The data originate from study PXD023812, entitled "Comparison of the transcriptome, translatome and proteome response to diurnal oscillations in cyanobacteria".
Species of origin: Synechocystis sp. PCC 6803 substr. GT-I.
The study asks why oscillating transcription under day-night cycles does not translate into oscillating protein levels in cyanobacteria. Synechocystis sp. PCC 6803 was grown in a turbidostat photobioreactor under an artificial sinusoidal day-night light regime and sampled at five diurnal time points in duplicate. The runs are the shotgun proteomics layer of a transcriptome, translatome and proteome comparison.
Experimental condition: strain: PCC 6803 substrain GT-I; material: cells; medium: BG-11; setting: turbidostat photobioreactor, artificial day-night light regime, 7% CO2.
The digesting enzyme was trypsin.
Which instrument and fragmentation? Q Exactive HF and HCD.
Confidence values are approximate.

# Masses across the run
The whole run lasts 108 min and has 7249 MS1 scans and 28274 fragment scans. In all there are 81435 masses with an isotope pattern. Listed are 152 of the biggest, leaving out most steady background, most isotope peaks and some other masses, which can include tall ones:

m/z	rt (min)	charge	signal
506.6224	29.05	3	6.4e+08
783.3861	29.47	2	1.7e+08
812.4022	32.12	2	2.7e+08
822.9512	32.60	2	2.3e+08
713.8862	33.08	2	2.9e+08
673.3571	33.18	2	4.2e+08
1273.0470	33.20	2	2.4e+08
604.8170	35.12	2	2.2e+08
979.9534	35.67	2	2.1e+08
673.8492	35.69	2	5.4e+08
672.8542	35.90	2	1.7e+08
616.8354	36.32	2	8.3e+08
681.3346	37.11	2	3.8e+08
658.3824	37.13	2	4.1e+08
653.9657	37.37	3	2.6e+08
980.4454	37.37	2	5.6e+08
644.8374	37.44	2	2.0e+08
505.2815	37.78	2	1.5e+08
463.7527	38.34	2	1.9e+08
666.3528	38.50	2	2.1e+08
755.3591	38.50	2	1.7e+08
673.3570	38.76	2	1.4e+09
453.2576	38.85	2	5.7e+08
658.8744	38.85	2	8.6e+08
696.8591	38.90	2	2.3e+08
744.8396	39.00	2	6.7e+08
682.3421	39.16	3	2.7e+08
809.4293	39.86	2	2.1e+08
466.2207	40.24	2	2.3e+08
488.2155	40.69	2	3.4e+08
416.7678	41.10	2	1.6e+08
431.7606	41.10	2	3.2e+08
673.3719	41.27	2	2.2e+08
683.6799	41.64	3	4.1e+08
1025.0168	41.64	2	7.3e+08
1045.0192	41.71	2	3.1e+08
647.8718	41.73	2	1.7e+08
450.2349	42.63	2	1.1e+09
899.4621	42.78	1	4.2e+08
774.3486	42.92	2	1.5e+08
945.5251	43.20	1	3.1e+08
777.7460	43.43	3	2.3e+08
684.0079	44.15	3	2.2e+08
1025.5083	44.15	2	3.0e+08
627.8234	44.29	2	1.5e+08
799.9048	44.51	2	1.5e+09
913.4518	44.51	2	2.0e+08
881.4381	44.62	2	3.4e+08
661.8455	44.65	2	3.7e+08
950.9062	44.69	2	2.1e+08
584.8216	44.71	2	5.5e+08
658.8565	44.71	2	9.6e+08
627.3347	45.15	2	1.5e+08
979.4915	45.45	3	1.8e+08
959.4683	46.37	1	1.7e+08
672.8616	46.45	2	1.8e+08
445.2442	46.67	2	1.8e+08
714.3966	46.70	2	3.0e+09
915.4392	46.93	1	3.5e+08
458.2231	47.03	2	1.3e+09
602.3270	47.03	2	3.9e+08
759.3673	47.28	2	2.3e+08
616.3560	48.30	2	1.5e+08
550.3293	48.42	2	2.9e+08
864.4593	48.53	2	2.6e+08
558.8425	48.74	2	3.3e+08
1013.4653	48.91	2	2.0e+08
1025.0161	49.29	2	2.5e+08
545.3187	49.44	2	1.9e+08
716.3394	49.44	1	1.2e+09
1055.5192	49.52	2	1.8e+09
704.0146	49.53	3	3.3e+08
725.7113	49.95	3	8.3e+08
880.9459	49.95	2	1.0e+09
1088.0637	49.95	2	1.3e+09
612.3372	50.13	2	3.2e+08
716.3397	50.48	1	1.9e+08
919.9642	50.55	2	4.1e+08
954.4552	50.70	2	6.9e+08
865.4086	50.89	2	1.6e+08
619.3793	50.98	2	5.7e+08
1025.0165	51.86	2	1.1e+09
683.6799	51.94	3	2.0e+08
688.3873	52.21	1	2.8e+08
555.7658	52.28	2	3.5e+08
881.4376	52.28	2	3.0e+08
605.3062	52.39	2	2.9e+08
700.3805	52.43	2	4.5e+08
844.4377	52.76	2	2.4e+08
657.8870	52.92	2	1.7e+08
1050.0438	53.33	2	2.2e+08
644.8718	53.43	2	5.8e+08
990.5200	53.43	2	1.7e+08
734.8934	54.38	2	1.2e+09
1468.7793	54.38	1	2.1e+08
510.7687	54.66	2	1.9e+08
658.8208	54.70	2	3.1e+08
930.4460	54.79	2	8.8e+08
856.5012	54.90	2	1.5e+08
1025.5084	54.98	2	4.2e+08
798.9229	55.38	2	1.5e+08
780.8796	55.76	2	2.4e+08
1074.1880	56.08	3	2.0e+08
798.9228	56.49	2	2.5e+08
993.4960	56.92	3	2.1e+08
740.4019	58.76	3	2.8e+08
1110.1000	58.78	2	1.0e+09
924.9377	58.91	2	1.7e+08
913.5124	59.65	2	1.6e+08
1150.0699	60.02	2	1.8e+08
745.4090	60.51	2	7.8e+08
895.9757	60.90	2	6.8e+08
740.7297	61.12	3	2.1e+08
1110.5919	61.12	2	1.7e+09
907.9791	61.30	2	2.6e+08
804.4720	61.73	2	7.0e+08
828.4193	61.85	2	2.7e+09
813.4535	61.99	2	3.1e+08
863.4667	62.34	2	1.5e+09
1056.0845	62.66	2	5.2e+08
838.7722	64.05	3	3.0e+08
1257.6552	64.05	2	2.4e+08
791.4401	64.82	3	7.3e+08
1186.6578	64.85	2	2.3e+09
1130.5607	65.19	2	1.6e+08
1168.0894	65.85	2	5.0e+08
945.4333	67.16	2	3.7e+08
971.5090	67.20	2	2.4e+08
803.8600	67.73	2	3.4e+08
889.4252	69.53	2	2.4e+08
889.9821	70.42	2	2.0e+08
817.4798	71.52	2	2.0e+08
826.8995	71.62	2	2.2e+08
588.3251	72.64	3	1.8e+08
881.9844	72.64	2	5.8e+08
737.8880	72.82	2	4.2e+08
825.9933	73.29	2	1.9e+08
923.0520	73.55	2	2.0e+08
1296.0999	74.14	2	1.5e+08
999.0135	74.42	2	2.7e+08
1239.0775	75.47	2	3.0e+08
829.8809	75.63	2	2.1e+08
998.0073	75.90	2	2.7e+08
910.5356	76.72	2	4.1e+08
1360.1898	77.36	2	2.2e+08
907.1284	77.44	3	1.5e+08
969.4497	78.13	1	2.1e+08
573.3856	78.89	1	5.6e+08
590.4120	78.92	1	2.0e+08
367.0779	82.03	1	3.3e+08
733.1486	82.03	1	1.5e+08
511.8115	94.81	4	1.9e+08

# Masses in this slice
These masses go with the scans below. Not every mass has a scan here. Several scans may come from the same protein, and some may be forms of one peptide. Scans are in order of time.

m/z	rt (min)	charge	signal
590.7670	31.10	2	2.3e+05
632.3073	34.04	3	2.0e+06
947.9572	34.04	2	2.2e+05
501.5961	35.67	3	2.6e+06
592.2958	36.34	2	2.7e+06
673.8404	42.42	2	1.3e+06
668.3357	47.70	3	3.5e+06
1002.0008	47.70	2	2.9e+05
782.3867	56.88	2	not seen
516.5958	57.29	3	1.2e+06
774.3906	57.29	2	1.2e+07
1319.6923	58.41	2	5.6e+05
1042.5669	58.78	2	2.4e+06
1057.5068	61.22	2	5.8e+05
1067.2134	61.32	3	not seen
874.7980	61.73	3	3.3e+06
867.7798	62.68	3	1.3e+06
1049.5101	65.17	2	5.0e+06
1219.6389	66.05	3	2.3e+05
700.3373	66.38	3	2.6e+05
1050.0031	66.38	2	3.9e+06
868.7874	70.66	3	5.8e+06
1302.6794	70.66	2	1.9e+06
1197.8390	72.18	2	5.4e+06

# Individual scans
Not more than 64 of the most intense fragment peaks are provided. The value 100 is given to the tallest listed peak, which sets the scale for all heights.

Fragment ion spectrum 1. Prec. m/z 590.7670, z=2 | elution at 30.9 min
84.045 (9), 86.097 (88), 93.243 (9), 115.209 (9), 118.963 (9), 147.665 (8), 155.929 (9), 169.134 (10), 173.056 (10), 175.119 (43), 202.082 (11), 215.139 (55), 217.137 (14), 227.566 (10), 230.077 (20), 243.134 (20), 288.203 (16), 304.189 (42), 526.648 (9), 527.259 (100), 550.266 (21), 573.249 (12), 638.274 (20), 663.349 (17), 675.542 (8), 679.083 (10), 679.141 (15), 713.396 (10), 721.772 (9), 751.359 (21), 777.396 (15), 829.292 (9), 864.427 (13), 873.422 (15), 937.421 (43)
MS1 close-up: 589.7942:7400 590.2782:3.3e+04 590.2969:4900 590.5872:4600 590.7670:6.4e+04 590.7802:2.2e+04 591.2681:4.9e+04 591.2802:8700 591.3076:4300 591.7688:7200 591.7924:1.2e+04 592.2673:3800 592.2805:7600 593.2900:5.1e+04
Best match: DGGSSNLM[Oxidation]DLR
Reliability: 0.99
From: Cation or drug efflux system protein (slr0794, Q55935)
Annotation:
y1 175.119
y2 288.203
y4 550.266
y5 663.349
y6 777.396
y7 864.427
b2 173.056
b3 230.077
y6-CH4SO 713.396
a3 202.082
imm L/I 86.097

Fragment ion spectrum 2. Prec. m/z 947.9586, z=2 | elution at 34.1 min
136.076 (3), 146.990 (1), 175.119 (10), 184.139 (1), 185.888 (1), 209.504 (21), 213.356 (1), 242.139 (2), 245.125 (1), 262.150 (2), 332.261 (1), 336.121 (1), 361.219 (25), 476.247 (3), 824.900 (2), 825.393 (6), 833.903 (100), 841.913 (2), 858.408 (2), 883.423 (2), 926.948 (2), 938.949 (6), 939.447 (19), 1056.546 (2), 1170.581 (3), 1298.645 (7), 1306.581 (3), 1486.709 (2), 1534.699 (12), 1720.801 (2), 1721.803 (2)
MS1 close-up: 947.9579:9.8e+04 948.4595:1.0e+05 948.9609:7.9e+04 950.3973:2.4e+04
Best match: IDYGMGANVVNREDVSR
Reliability: 0.90
From: Cation or drug efflux system protein (slr0794, Q55935)
Annotation:
y1 175.119
y2 262.150
y3 361.219
y4 476.247
y15²⁺ 833.903
b14 1534.699
b16 1720.801
y2-NH3 245.125
y7-NH3 858.408
y9-NH3 1056.546
y10-NH3 1170.581
y12-NH3 1298.645
y14-NH3 1486.709
y15-H2O²⁺ 824.900
y15-NH3²⁺ 825.393
precursor-H2O²⁺ 938.949
precursor-NH3²⁺ 939.447
internal DYG 336.121
imm Y 136.076
b16 iso1 1721.803

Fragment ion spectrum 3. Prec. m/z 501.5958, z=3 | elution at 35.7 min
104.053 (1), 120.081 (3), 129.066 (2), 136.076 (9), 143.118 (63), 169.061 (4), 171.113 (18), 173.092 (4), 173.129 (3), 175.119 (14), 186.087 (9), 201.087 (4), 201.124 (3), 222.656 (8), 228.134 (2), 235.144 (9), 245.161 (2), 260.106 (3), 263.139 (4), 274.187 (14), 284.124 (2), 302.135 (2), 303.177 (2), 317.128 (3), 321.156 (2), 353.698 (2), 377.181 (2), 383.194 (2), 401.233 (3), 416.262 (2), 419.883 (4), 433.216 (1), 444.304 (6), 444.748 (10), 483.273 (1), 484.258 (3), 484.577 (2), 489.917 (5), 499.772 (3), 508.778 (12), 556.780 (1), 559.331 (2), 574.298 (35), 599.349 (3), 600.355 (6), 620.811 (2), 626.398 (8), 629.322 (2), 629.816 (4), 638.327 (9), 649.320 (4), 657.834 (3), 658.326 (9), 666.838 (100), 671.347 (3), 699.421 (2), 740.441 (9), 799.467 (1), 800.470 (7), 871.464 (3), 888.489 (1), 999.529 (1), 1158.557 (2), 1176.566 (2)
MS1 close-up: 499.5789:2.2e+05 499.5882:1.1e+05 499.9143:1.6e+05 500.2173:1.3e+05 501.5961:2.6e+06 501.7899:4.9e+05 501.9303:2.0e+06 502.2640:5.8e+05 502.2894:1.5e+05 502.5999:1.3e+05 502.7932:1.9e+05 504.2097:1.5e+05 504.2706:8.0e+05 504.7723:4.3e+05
Best match: GLGQMQSIEDLRR
Reliability: 0.99
From: Cation or drug efflux system protein (slr0794, Q55935)
Annotation:
y1 175.119
y3 444.304
y3²⁺ 222.656
y4 559.331
y6²⁺ 401.233
y7 888.489
y7²⁺ 444.748
y8²⁺ 508.778
y9²⁺ 574.298
y10²⁺ 638.327
y11²⁺ 666.838
b2 171.113
b3 228.134
y5-NH3 671.347
y7-NH3 871.464
y8-NH3 999.529
y8-H2O²⁺ 499.772
y10-H2O²⁺ 629.322
y10-NH3²⁺ 629.816
y11-H2O²⁺ 657.834
y11-NH3²⁺ 658.326
a2 143.118
internal SI-CO 173.129
internal GQ 186.087
internal SI 201.124
internal QM 260.106
internal GQM 317.128
imm M 104.053

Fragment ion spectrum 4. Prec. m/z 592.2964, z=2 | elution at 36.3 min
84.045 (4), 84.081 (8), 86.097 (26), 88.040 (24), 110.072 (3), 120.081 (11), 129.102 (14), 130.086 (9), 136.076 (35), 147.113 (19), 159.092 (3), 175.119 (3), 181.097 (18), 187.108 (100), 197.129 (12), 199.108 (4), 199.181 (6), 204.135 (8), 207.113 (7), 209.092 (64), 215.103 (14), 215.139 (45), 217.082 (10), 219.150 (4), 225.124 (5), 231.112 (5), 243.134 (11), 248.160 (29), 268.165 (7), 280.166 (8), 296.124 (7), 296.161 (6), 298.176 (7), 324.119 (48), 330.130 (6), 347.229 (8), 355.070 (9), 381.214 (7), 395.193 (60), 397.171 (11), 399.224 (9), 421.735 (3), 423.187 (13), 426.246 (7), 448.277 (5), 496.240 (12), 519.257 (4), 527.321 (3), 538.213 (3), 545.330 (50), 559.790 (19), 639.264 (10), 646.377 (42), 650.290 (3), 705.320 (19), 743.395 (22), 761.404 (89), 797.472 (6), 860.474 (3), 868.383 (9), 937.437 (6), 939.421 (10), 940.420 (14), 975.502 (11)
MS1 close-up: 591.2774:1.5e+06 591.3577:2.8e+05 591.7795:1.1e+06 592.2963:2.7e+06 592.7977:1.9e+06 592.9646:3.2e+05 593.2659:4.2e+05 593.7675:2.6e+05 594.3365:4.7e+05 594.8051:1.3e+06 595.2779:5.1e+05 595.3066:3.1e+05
Best match: [Gln->pyro-Glu]-QPDVDTPTVTK
Reliability: 0.99
From: Cation or drug efflux system protein (slr0794, Q55935)
Annotation:
y1 147.113
y2 248.160
y3 347.229
y4 448.277
y5 545.330
y6 646.377
y7 761.404
y8 860.474
y9 975.502
b2 209.092
b3 324.119
b4 423.187
b5 538.213
b6 639.264
y1-H2O 129.102
y1-NH3 130.086
y5-H2O 527.321
y7-H2O 743.395
y8-H2O²⁺ 421.735
a1 84.045
a2 181.097
a3 296.124
a4 395.193
internal DV-CO 187.108
internal TP 199.108
internal DV 215.103
internal DT 217.082
internal PTV-H2O 280.166
internal PTV 298.176
internal DVD 330.130
internal TPTV 399.224
imm K-NH3 84.081
imm D 88.040
Likely also present: EIAYGEWEGK (2+), giving y2 204.135, b2 243.134, y4 519.257, y6 705.320, y7 868.383, y8 939.421

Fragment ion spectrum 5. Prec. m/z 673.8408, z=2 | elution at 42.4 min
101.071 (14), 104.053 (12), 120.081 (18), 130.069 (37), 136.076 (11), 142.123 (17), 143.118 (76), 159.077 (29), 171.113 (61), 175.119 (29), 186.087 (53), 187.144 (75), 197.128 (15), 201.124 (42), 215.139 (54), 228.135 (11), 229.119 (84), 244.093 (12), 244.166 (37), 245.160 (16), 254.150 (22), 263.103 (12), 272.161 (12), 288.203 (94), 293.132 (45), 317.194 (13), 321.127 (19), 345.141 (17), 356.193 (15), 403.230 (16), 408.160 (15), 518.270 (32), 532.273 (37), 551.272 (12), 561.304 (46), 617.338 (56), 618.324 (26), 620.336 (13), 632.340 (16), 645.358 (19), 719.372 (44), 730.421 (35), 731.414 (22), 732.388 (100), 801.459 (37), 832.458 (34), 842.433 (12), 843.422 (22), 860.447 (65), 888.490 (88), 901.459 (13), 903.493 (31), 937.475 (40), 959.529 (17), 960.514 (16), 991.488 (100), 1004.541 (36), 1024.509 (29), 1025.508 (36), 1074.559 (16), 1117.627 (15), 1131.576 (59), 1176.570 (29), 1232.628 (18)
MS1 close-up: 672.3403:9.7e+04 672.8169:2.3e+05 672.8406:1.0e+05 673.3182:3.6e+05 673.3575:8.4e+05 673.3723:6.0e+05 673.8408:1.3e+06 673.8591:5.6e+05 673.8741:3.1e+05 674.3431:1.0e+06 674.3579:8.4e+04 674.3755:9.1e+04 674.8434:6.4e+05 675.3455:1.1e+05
Compared with scan 3, this peptide measures about 156.10 Da lighter. Shared peaks include that scan's b2, b3 and y1. Moved by the same mass: scan 3's y3 to 288.203 (y2 here), y4 to 403.230 (y3 here), y7 to 732.388 (y6 here).
Best match: GLGQMQSIEDLR
Reliability: 0.99
From: Cation or drug efflux system protein (slr0794, Q55935)
Annotation:
y1 175.119
y2 288.203
y3 403.230
y4 532.273
y5 645.358
y6 732.388
y7 860.447
y8 991.488
y10 1176.570
b2 171.113
b3 228.135
b4 356.193
y7-H2O 842.433
y7-NH3 843.422
y9-H2O²⁺ 551.272
a2 143.118
imm Q 101.071
imm M 104.053

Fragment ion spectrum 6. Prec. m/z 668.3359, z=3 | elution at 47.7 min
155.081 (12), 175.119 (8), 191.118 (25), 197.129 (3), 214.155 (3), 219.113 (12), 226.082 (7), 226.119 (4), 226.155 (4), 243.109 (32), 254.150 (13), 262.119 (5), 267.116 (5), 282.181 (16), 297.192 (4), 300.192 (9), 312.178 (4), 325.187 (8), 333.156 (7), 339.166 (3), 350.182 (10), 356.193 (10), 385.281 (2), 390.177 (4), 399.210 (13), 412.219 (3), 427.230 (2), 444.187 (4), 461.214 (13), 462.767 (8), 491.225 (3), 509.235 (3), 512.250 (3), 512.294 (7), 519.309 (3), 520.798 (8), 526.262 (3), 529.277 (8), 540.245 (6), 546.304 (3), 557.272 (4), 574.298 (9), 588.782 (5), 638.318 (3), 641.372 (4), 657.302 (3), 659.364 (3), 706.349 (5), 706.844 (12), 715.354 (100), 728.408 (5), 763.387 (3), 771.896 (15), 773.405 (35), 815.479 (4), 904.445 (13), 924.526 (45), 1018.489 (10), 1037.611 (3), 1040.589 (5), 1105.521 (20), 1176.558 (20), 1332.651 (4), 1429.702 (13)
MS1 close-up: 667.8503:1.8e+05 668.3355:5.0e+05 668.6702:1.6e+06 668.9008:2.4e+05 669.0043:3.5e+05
Best match: AFNQLPGVASNMGGFISHR
Reliability: 0.99
From: Cation or drug efflux system protein (slr0794, Q55935)
Annotation:
y1 175.119
y2 312.178
y3 399.210
y4 512.294
y5 659.364
y7 773.405
y8 904.445
y9 1018.489
y10 1105.521
y11 1176.558
y11²⁺ 588.782
y12²⁺ 638.318
y13 1332.651
y14 1429.702
y14²⁺ 715.354
y15²⁺ 771.896
b2 219.113
b3 333.156
b4 461.214
b5 574.298
y6-NH3²⁺ 350.182
y14-H2O²⁺ 706.349
y14-NH3²⁺ 706.844
y15-NH3²⁺ 763.387
b4-NH3 444.187
b5-NH3 557.272
a2 191.118
a5 546.304
internal PG 155.081
internal NQ 243.109
internal PGV 254.150
internal FN 262.119
internal PGVA 325.187
internal NQL 356.193
internal FNQ 390.177
internal PGVAS 412.219
internal PGVASN 526.262

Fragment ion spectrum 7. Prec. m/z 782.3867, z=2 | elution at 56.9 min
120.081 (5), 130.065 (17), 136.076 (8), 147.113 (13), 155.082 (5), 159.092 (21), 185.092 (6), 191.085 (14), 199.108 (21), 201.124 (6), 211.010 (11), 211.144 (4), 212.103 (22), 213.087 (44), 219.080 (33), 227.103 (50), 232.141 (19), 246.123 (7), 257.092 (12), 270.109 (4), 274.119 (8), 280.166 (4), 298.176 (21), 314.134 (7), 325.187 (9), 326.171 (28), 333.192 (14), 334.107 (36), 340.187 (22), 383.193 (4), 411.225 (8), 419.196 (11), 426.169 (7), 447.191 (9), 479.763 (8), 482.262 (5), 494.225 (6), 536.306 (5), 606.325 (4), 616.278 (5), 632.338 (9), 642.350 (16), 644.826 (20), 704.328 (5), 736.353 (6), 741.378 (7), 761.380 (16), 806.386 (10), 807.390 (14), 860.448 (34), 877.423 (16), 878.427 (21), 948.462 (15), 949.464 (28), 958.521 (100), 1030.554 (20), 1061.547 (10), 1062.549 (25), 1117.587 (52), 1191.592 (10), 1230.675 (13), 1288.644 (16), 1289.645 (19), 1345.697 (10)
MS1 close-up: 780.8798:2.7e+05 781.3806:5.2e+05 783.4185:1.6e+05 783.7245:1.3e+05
Best match: M[Oxidation]ADISAVVETALN[Deamidated]GR
Reliability: 0.95
From: Cation or drug efflux system protein (slr0794, Q55935)
Annotation:
y2 232.141
y6 632.338
y7 761.380
y8 860.448
y10 1030.554
y11 1117.587
y12 1230.675
y13 1345.697
b2 219.080
b3 334.107
b4 447.191
b7 704.328
b2-CH4SO 155.082
b3-CH4SO 270.109
b4-CH4SO 383.193
a2 191.085
a4 419.196

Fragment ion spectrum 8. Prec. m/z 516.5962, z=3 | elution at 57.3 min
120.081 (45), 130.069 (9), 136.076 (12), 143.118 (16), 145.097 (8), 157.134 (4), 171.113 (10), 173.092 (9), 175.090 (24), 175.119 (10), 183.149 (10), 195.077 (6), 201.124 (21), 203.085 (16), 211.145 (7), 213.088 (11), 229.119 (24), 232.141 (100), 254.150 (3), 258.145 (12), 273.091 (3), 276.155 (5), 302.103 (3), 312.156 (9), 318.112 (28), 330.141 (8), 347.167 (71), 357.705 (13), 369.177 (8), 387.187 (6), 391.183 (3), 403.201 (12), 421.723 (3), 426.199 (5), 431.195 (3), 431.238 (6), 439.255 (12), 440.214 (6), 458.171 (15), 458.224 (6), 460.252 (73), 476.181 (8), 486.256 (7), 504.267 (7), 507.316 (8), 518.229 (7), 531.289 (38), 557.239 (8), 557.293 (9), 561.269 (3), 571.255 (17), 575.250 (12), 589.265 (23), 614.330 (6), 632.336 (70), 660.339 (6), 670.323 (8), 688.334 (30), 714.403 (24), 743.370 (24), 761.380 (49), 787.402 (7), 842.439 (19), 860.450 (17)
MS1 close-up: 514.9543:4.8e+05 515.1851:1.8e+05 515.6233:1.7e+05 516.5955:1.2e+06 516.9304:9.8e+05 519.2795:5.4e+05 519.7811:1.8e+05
Relative to scan 7, this peptide measures about 15.99 Da lighter. Shared peaks include that scan's y2, y6, y7 and y8. Moved by the same mass: scan 7's b2 to 203.085, b3 to 318.112, b4 to 431.195, b7 to 688.334.
Best match: MADISAVVETALN[Deamidated]GR
Reliability: 0.99
From: Cation or drug efflux system protein (slr0794, Q55935)
Annotation:
y1 175.119
y2 232.141
y3 347.167
y4 460.252
y5 531.289
y6 632.336
y7 761.380
y8 860.450
b2 203.085
b3 318.112
b4 431.195
b5 518.229
b6 589.265
b7 688.334
b8 787.402
y3-NH3 330.141
y6-H2O 614.330
y7-H2O 743.370
y8-H2O 842.439
y8-H2O²⁺ 421.723
b6-H2O 571.255
b7-H2O 670.323
a2 175.090
a4 403.201
a6 561.269
a7 660.339
internal AV-CO 143.118
internal TA-CO 145.097
internal AV 171.113
internal TA 173.092
internal IS 201.124
internal DI 229.119
internal SAV 258.145
internal ADIS 387.187

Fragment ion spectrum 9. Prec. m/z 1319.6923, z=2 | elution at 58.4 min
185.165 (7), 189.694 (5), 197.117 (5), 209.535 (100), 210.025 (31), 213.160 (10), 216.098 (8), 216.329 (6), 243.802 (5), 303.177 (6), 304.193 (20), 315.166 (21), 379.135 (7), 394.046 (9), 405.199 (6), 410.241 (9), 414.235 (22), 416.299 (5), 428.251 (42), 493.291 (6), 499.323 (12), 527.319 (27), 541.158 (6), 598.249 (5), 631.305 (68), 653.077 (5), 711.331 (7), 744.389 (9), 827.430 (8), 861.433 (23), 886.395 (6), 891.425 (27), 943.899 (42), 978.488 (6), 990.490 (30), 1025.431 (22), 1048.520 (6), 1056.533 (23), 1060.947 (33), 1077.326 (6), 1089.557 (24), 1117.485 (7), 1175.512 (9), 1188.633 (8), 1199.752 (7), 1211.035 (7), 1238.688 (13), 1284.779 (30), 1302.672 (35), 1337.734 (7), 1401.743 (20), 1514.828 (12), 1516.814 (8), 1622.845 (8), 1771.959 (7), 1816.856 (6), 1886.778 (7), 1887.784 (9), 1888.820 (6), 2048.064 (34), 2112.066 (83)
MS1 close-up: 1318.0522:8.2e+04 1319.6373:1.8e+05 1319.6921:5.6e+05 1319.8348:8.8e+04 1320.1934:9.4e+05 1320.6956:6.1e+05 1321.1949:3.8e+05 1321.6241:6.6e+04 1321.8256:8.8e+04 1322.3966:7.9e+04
Best match: IVSQVPEDQQLVNVVVM[Oxidation]LPETER
Reliability: 0.99
From: Cation or drug efflux system protein (slr0794, Q55935)
Annotation:
y5 631.305
y6 744.389
y7 891.425
y8 990.490
y9 1089.557
y10 1188.633
y11 1302.672
y12 1401.743
y13 1514.828
y18 2112.066
y18²⁺ 1056.533
b2 213.160
b4 428.251
b5 527.319
y7-CH4SO 827.430
y18-CH4SO 2048.064
b4-H2O 410.241
b9-H2O 978.488
a2 185.165
a5 499.323
internal SQ 216.098
internal VSQ 315.166
internal VSQV 414.235
internal PEDQQ 598.249
internal PEDQQL 711.331

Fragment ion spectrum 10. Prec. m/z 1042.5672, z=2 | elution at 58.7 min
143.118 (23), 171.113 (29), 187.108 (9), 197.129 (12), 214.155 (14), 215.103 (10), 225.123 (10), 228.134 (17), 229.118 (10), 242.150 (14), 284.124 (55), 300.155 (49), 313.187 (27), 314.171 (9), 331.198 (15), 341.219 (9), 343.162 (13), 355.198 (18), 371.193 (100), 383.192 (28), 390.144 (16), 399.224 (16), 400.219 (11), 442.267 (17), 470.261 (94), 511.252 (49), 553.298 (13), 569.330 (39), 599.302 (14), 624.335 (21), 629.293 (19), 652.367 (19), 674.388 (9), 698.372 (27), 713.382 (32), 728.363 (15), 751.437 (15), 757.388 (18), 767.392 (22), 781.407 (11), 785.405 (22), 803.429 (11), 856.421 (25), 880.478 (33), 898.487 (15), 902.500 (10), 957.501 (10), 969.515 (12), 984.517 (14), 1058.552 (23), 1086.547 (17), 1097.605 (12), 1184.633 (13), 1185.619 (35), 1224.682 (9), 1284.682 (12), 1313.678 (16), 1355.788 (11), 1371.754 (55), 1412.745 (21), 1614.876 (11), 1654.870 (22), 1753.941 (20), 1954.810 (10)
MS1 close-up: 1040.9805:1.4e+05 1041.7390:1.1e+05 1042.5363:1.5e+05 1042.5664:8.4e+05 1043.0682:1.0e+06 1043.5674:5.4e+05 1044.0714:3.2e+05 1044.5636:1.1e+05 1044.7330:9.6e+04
Best match: AVEAVVESLKPTFPADVQIA
Reliability: 0.99
From: Cation or drug efflux system protein (slr0794, Q55935)
Annotation:
y3 331.198
y7 713.382
y10 1058.552
y15 1614.876
b2 171.113
b3 300.155
b4 371.193
b5 470.261
b6 569.330
b7 698.372
b8 785.405
b9 898.487
b12 1224.682
b13 1371.754
b16 1654.870
b17 1753.941
y3-H2O 313.187
y3-NH3 314.171
y6-NH3 599.302
b8-H2O 767.392
b9-H2O 880.478
a2 143.118
a5 442.267
internal DV-CO 187.108
internal QI-CO 214.155
internal DV 215.103
internal VQ 228.134
internal VE 229.118
internal QI 242.150
internal PAD 284.124
internal VQI 341.219
internal DVQ 343.162
internal PADV 383.192
internal VEAV 399.224
internal PADVQ 511.252
internal PADVQI 624.335
internal PTFPAD 629.293

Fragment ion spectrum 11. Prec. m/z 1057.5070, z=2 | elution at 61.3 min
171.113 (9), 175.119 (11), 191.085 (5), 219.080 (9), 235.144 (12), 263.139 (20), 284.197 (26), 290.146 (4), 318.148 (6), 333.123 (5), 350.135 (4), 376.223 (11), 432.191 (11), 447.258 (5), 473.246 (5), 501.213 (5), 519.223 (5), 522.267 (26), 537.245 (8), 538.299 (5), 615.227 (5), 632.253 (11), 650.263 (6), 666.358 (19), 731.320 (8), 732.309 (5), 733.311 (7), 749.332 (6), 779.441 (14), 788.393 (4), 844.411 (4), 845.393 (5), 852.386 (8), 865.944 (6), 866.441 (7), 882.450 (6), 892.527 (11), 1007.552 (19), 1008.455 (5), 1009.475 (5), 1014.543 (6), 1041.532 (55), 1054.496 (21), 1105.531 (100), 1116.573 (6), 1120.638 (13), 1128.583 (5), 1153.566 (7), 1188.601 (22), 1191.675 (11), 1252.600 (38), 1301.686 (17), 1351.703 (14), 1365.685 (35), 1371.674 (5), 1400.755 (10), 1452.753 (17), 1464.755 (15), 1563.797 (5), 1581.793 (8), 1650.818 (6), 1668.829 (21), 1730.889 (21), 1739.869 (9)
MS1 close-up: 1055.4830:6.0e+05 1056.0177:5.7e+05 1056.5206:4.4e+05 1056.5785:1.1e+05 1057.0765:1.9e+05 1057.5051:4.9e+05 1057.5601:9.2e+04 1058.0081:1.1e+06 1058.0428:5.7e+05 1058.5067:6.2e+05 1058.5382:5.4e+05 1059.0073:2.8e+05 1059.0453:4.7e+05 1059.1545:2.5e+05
Best match: SMVNSMVLFPGVSLDM[Oxidation]TNR
Reliability: 0.99
From: Cation or drug efflux system protein (slr0794, Q55935)
Annotation:
y1 175.119
y4 537.245
y7 852.386
y10 1105.531
y11 1252.600
y12 1365.685
y13 1464.755
b2 219.080
b3 318.148
b4 432.191
b5 519.223
b6 650.263
b7 749.332
y4-CH4SO 473.246
y7-CH4SO 788.393
y10-CH4SO 1041.532
y11-CH4SO 1188.601
y12-CH4SO 1301.686
y13-CH4SO 1400.755
b5-H2O 501.213
b6-H2O 632.253
b7-H2O 731.320
b7-NH3 732.309
b8-H2O 844.411
b8-NH3 845.393
a2 191.085
internal NSM 333.123

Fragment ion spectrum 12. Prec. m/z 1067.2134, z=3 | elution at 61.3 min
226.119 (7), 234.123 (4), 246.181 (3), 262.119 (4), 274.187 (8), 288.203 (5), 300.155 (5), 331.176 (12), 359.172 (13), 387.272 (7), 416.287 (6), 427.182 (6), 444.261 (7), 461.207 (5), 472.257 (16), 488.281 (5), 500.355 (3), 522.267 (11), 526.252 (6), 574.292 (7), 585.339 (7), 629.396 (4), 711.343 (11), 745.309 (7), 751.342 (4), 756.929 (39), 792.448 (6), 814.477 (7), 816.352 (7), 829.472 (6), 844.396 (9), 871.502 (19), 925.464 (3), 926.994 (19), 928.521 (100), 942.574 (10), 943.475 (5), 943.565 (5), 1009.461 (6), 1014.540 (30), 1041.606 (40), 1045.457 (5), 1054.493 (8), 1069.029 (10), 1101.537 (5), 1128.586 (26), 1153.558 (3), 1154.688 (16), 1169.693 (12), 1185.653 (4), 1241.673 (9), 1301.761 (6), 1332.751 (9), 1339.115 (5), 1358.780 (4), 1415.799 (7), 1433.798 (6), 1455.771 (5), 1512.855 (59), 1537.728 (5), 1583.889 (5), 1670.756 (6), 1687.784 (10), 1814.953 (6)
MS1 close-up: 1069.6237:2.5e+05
Best match: VSLN[Deamidated]EVTQASAEANSNAPGGFLIGGGQELLVR
Reliability: 0.75
Also possible: VSLNEVTQ[Deamidated]ASAEANSNAPGGFLIGGGQELLVR, 0.15
From: Cation or drug efflux system protein (slr0794, Q55935)
Annotation (top candidate):
y2 274.187
y3 387.272
y4 500.355
y5 629.396
y7 814.477
y8 871.502
y9 928.521
y10 1041.606
y11 1154.688
y12 1301.761
y13 1358.780
y14 1415.799
y15 1512.855
y15²⁺ 756.929
y16 1583.889
y16²⁺ 792.448
b9 943.475
b11 1101.537
b17 1687.784
b5-H2O 526.252
b9-H2O 925.464
b17-NH3 1670.756
internal APG 226.119
internal GGF 262.119
internal PGGF 359.172
internal PGGFL 472.257
internal PGGFLI 585.339

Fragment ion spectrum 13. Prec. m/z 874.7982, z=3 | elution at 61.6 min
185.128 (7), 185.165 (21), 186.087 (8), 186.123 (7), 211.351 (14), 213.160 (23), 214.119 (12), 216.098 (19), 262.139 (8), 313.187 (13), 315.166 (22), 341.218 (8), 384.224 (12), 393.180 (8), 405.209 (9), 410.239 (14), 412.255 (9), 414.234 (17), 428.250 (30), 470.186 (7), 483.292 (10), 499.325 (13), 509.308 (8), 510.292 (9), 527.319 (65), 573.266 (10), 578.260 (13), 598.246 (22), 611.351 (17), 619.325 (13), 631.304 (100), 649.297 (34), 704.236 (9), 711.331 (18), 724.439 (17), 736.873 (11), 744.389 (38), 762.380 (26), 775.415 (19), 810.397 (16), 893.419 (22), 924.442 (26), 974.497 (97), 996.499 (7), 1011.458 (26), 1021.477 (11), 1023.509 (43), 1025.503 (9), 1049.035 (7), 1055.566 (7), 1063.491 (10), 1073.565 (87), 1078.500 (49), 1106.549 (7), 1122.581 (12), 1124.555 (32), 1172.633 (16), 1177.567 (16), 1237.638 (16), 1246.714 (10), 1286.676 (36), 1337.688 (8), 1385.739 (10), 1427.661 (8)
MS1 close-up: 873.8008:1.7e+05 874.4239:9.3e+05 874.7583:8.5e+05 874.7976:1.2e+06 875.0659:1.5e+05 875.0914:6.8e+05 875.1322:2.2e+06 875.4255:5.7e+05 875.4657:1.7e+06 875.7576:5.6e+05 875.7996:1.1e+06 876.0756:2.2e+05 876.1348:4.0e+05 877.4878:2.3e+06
Against scan 9, the neutral mass is about 16.00 Da lighter. Recurring here: that scan's b2, b4, b5, y5 and y6. Moved by the same mass: scan 9's y8 to 974.497, y9 to 1073.565, y10 to 1172.633, y11 to 1286.676, y12 to 1385.739.
Best match: IVSQVPEDQQLVNVVVMLPETER
Reliability: 0.99
From: Cation or drug efflux system protein (slr0794, Q55935)
Annotation:
y3 405.209
y5 631.304
y6 744.389
y8 974.497
y9 1073.565
y10 1172.633
y11 1286.676
y12 1385.739
b2 213.160
b4 428.250
b5 527.319
b9 996.499
b10 1124.555
b11 1237.638
b4-H2O 410.239
b5-H2O 509.308
b5-NH3 510.292
b10-H2O 1106.549
a2 185.165
a5 499.325
internal VN-CO 186.123
internal VN 214.119
internal SQ 216.098
internal VNV 313.187
internal VSQ 315.166
internal QLV 341.218
internal VNVV 412.255
internal VSQV 414.234
internal PEDQ 470.186
internal PEDQQ 598.246
internal PEDQQL 711.331

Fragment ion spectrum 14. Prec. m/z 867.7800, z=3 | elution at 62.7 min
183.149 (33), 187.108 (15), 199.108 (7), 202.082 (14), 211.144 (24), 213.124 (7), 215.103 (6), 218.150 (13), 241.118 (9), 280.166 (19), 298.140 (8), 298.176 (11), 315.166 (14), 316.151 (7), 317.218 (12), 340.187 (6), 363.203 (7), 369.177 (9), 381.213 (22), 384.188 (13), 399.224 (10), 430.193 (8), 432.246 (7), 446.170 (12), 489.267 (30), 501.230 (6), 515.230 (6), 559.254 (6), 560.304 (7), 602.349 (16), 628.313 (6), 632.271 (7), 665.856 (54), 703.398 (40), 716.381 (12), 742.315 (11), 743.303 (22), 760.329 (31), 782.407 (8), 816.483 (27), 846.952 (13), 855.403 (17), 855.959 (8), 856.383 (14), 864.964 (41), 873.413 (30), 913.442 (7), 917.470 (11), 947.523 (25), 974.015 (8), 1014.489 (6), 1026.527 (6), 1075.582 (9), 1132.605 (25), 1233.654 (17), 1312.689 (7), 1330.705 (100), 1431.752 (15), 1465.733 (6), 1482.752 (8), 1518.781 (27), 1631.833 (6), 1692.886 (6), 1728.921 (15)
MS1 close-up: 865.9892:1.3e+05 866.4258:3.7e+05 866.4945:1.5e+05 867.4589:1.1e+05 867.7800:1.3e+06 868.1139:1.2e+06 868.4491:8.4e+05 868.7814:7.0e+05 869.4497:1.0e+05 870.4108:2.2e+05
Best match: NSLDAMGAIPISTPTGQMITLGDVAK
Reliability: 0.99
From: Cation or drug efflux system protein (slr0794, Q55935)
Annotation:
y2 218.150
y3 317.218
y4 432.246
y5 489.267
y6 602.349
y7 703.398
y8 816.483
y9 947.523
y10 1075.582
y11 1132.605
y12 1233.654
y13 1330.705
y13²⁺ 665.856
y14 1431.752
y14²⁺ 716.381
y15 1518.781
y17 1728.921
y17²⁺ 864.964
b2 202.082
b3 315.166
b4 430.193
b5 501.230
b6 632.271
b8 760.329
b9 873.413
y13-H2O 1312.689
y17-H2O²⁺ 855.959
b3-NH3 298.140
b8-H2O 742.315
b8-NH3 743.303
b9-H2O 855.403
b9-NH3 856.383
internal IP-CO 183.149
internal DV-CO 187.108
internal TP 199.108
internal IP 211.144
internal DV 215.103
internal PIS-H2O 280.166
internal PIS 298.176
internal SLD 316.151
internal PTGQ 384.188
internal PIST 399.224
internal PTGQM 515.230
internal PTGQMI 628.313

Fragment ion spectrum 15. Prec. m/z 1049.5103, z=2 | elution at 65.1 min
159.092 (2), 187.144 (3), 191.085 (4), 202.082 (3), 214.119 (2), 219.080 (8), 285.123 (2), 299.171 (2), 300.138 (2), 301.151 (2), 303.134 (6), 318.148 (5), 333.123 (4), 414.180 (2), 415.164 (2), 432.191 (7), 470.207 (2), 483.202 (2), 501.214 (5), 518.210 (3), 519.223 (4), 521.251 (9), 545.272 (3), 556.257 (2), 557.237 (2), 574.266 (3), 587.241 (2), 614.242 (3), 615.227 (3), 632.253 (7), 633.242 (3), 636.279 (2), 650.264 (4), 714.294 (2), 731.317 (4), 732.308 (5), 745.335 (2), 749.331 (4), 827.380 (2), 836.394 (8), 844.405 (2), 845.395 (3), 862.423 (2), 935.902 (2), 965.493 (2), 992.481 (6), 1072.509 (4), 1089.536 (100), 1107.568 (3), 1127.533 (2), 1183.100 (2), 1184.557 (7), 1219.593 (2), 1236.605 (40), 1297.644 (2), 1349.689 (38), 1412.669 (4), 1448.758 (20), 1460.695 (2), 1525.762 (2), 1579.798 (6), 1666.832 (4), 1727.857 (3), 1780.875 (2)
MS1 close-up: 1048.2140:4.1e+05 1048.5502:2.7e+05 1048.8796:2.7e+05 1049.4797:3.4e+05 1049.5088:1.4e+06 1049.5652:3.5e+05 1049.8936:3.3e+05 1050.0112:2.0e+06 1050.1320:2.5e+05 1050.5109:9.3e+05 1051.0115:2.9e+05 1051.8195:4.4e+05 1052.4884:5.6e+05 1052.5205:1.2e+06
Against scan 11, this peptide measures about 15.99 Da lighter. The peaks in common include scan 11's b2, b3, b4, b5, b6 and b7. Moved by the same mass: that scan's y4 to 521.251, y7 to 836.394, y10 to 1089.536, y11 to 1236.605, y12 to 1349.689.
Best match: SMVNSMVLFPGVSLDMTNR
Reliability: 0.99
From: Cation or drug efflux system protein (slr0794, Q55935)
Annotation:
y4 521.251
y5 636.279
y7 836.394
y9 992.481
y10 1089.536
y10²⁺ 545.272
y11 1236.605
y12 1349.689
y13 1448.758
y14 1579.798
y15 1666.832
y16 1780.875
b2 219.080
b3 318.148
b4 432.191
b5 519.223
b6 650.264
b7 749.331
b8 862.423
y10-NH3 1072.509
b3-H2O 300.138
b4-H2O 414.180
b4-NH3 415.164
b5-H2O 501.214
b6-H2O 632.253
b6-NH3 633.242
b7-H2O 731.317
b7-NH3 732.308
b8-H2O 844.405
b8-NH3 845.395
a2 191.085
internal NS 202.082
internal VN 214.119
internal VNS 301.151
internal NSM 333.123

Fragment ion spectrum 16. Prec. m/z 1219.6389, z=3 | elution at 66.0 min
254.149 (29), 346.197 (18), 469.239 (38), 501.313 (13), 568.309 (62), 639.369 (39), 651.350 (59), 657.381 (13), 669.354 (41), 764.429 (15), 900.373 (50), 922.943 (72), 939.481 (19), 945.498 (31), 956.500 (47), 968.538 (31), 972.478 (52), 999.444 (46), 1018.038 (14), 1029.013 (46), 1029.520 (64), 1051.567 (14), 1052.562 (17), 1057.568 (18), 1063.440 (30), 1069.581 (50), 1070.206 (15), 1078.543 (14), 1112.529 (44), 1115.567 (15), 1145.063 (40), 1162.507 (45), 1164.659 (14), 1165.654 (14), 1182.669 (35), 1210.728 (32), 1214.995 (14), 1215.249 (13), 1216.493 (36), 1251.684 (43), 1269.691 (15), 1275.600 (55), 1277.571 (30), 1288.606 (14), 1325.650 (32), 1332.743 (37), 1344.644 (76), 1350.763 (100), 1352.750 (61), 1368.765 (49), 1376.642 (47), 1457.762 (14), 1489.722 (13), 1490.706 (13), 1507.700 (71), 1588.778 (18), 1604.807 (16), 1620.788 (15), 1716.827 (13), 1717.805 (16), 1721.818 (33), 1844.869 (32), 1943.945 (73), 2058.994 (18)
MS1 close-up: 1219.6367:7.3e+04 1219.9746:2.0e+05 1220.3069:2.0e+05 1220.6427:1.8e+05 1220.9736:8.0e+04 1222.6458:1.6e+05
Best match: LLETTVGNQLLSVPGVSQVTLYGGDERQEQVLVD
Reliability: 0.90
From: Cation or drug efflux system protein (slr0794, Q55935)
Annotation:
y3 346.197
y9 1115.567
y12 1344.644
y13 1507.700
y14 1620.788
y15 1721.818
y21²⁺ 1145.063
b6 657.381
b9 956.500
b10 1069.581
b11 1182.669
b12 1269.691
b13 1368.765
b6-H2O 639.369
b9-NH3 939.481
b10-H2O 1051.567
b10-NH3 1052.562
b11-H2O 1164.659
b11-NH3 1165.654
b12-H2O 1251.684
b13-H2O 1350.763
internal VPG 254.149
internal PGVSQ 469.239
internal PGVSQV 568.309

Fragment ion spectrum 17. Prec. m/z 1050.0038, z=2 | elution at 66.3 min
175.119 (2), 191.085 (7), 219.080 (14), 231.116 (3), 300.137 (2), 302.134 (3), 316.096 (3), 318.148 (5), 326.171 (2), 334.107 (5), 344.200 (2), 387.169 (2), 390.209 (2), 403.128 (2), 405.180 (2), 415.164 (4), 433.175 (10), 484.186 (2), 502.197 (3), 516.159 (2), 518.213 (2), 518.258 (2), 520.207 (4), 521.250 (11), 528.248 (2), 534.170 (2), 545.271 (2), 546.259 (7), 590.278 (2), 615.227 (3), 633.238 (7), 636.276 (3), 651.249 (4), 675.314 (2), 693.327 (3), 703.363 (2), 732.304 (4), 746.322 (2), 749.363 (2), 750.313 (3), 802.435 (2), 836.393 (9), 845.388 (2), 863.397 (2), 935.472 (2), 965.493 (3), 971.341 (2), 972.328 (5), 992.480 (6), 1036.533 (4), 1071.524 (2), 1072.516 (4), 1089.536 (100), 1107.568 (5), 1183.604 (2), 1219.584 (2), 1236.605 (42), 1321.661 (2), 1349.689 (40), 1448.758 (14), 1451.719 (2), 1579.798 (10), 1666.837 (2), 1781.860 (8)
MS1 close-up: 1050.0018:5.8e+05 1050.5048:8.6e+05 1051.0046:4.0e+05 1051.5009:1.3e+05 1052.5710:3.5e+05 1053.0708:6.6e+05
Against scan 15, this peptide measures about 0.99 Da heavier. Shared peaks include scan 15's y9, y10, y10²⁺, y11, y12, y13, y14 and y15. Moved by the same mass: scan 15's b4 to 433.175, b5 to 520.207, b6 to 651.249, b7 to 750.313, b8 to 863.397.
Best match: SMVN[Deamidated]SMVLFPGVSLDMTNR
Reliability: 0.99
From: Cation or drug efflux system protein (slr0794, Q55935)
Annotation:
y1 175.119
y3 390.209
y4 521.250
y5 636.276
y6 749.363
y7 836.393
y9 992.480
y10 1089.536
y10²⁺ 545.271
y11 1236.605
y12 1349.689
y13 1448.758
y14 1579.798
y15 1666.837
y16 1781.860
b2 219.080
b3 318.148
b4 433.175
b5 520.207
b6 651.249
b7 750.313
b8 863.397
y10-H2O 1071.524
y10-NH3 1072.516
y11-NH3 1219.584
b3-H2O 300.137
b4-H2O 415.164
b5-H2O 502.197
b6-H2O 633.238
b7-H2O 732.304
b8-H2O 845.388
a2 191.085
a4 405.180
internal MV 231.116
internal VN[Deamidated]S 302.134
internal N[Deamidated]SM-H2O 316.096
internal N[Deamidated]SM 334.107
internal MVL 344.200

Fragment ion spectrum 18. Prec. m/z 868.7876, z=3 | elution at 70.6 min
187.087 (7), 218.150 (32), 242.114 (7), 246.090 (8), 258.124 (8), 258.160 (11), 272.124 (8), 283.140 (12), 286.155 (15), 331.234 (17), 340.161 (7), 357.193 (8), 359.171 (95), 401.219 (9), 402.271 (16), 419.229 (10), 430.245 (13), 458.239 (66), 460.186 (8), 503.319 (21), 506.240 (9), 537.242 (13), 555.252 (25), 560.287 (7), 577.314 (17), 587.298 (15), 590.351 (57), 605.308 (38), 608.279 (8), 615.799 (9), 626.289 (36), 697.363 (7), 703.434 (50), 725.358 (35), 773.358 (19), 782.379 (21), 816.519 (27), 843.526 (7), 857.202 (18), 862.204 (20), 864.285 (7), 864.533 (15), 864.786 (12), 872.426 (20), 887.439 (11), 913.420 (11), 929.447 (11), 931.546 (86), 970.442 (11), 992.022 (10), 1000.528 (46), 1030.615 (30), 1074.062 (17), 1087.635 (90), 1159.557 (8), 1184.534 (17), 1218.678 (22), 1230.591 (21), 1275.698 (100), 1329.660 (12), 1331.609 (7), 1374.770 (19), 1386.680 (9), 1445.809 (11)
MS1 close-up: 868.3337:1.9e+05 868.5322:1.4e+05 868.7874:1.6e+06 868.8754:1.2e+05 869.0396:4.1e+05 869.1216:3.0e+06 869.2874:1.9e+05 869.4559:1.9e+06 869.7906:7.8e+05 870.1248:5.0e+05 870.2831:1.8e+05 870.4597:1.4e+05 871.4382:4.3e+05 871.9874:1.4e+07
Best match: TAWVFPGQGSQAVGMGVDLLSTAIAK
Reliability: 0.99
From: Malonyl CoA-acyl carrier protein transacylase (fabD, P73242)
Annotation:
y2 218.150
y3 331.234
y4 402.271
y5 503.319
y6 590.351
y7 703.434
y8 816.519
y9 931.546
y10 1030.615
y11 1087.635
y12 1218.678
y13 1275.698
y14 1374.770
y15 1445.809
y21²⁺ 1000.528
y22²⁺ 1074.062
b3 359.171
b4 458.239
b5 605.308
b8 887.439
b11 1159.557
b12 1230.591
b13 1329.660
b14 1386.680
y21-NH3²⁺ 992.022
b5-H2O 587.298
a4 430.245
a5 577.314
internal GMG 246.090
internal AW 258.124
internal WV-CO 258.160
internal GVD 272.124
internal PGQ 283.140
internal WV 286.155
internal PGQG 340.161
internal AWV 357.193
internal VFPG 401.219
internal PGQGSQ 555.252

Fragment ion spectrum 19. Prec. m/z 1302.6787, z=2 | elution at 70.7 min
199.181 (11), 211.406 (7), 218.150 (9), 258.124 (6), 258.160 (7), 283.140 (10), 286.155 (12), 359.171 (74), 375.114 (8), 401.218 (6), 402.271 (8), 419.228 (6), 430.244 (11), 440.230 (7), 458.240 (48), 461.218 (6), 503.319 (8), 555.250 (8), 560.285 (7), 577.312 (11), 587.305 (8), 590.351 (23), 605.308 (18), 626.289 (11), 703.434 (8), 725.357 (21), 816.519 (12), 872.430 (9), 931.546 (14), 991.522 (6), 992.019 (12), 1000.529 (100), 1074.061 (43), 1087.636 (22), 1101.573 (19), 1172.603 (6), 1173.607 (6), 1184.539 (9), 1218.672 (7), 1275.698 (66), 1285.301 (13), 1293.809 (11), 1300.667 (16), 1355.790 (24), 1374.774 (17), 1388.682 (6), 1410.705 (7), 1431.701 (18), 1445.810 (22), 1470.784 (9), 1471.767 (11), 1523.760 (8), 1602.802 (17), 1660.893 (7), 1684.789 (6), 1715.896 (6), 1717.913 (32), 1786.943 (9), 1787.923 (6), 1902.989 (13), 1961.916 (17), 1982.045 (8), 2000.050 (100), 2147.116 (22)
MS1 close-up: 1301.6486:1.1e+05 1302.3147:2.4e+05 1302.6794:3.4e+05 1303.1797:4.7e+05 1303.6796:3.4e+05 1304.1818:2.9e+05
Same neutral mass as scan 18, in a different charge state and at about the same time. Shared peaks include that scan's y9, y11, y12, y13, y14, y15, y21²⁺ and y22²⁺.
Best match: TAWVFPGQGSQAVGMGVDLLSTAIAK
Reliability: 0.99
From: Malonyl CoA-acyl carrier protein transacylase (fabD, P73242)
Annotation:
y2 218.150
y4 402.271
y5 503.319
y6 590.351
y7 703.434
y8 816.519
y9 931.546
y11 1087.636
y12 1218.672
y13 1275.698
y14 1374.774
y15 1445.810
y17 1660.893
y18 1717.913
y20 1902.989
y21 2000.050
y21²⁺ 1000.529
y22 2147.116
y22²⁺ 1074.061
b3 359.171
b4 458.240
b5 605.308
y21-H2O 1982.045
y21-H2O²⁺ 991.522
y21-NH3²⁺ 992.019
b4-H2O 440.230
a4 430.244
a5 577.312
internal AW 258.124
internal WV-CO 258.160
internal PGQ 283.140
internal WV 286.155
internal VFPG 401.218
internal PGQGSQ 555.250

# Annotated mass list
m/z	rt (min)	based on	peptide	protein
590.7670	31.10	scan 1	DGGSSNLM[Oxidation]DLR	Cation or drug efflux system protein (Q55935)
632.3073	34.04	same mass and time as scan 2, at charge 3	IDYGMGANVVNREDVSR	Cation or drug efflux system protein (Q55935)
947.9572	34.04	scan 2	IDYGMGANVVNREDVSR	Cation or drug efflux system protein (Q55935)
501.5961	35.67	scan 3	GLGQMQSIEDLRR	Cation or drug efflux system protein (Q55935)
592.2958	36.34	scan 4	[Gln->pyro-Glu]-QPDVDTPTVTK	Cation or drug efflux system protein (Q55935)
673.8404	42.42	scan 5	GLGQMQSIEDLR	Cation or drug efflux system protein (Q55935)
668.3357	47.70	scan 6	AFNQLPGVASNMGGFISHR	Cation or drug efflux system protein (Q55935)
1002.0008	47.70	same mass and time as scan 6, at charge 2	AFNQLPGVASNMGGFISHR	Cation or drug efflux system protein (Q55935)
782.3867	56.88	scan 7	M[Oxidation]ADISAVVETALN[Deamidated]GR	Cation or drug efflux system protein (Q55935)
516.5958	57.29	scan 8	MADISAVVETALN[Deamidated]GR	Cation or drug efflux system protein (Q55935)
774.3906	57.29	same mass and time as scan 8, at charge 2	MADISAVVETALN[Deamidated]GR	Cation or drug efflux system protein (Q55935)
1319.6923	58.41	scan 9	IVSQVPEDQQLVNVVVM[Oxidation]LPETER	Cation or drug efflux system protein (Q55935)
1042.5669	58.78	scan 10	AVEAVVESLKPTFPADVQIA	Cation or drug efflux system protein (Q55935)
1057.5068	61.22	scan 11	SMVNSMVLFPGVSLDM[Oxidation]TNR	Cation or drug efflux system protein (Q55935)
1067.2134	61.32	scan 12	VSLN[Deamidated]EVTQASAEANSNAPGGFLIGGGQELLVR (site uncertain)	Cation or drug efflux system protein (Q55935)
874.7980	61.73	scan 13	IVSQVPEDQQLVNVVVMLPETER	Cation or drug efflux system protein (Q55935)
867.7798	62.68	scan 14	NSLDAMGAIPISTPTGQMITLGDVAK	Cation or drug efflux system protein (Q55935)
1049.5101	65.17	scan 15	SMVNSMVLFPGVSLDMTNR	Cation or drug efflux system protein (Q55935)
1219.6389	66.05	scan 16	LLETTVGNQLLSVPGVSQVTLYGGDERQEQVLVD	Cation or drug efflux system protein (Q55935)
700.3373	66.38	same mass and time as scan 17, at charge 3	SMVN[Deamidated]SMVLFPGVSLDMTNR	Cation or drug efflux system protein (Q55935)
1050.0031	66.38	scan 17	SMVN[Deamidated]SMVLFPGVSLDMTNR	Cation or drug efflux system protein (Q55935)
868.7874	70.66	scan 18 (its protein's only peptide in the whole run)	TAWVFPGQGSQAVGMGVDLLSTAIAK	fabD (rests on one peptide)
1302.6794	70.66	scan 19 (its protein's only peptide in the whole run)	TAWVFPGQGSQAVGMGVDLLSTAIAK	fabD (rests on one peptide)
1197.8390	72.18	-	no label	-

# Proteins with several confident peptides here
- Scans 1, 2, 3, 4, 5, 6, 7, 8, 9, 10, 11, 12, 13, 14, 15, 16 and 17: 13 peptides of Cation or drug efflux system protein (slr0794, Q55935). These scans cover residues 153-163, 165-198, 207-251, 296-326, 568-586, 647-665 and 736-816 of its 1054 residues.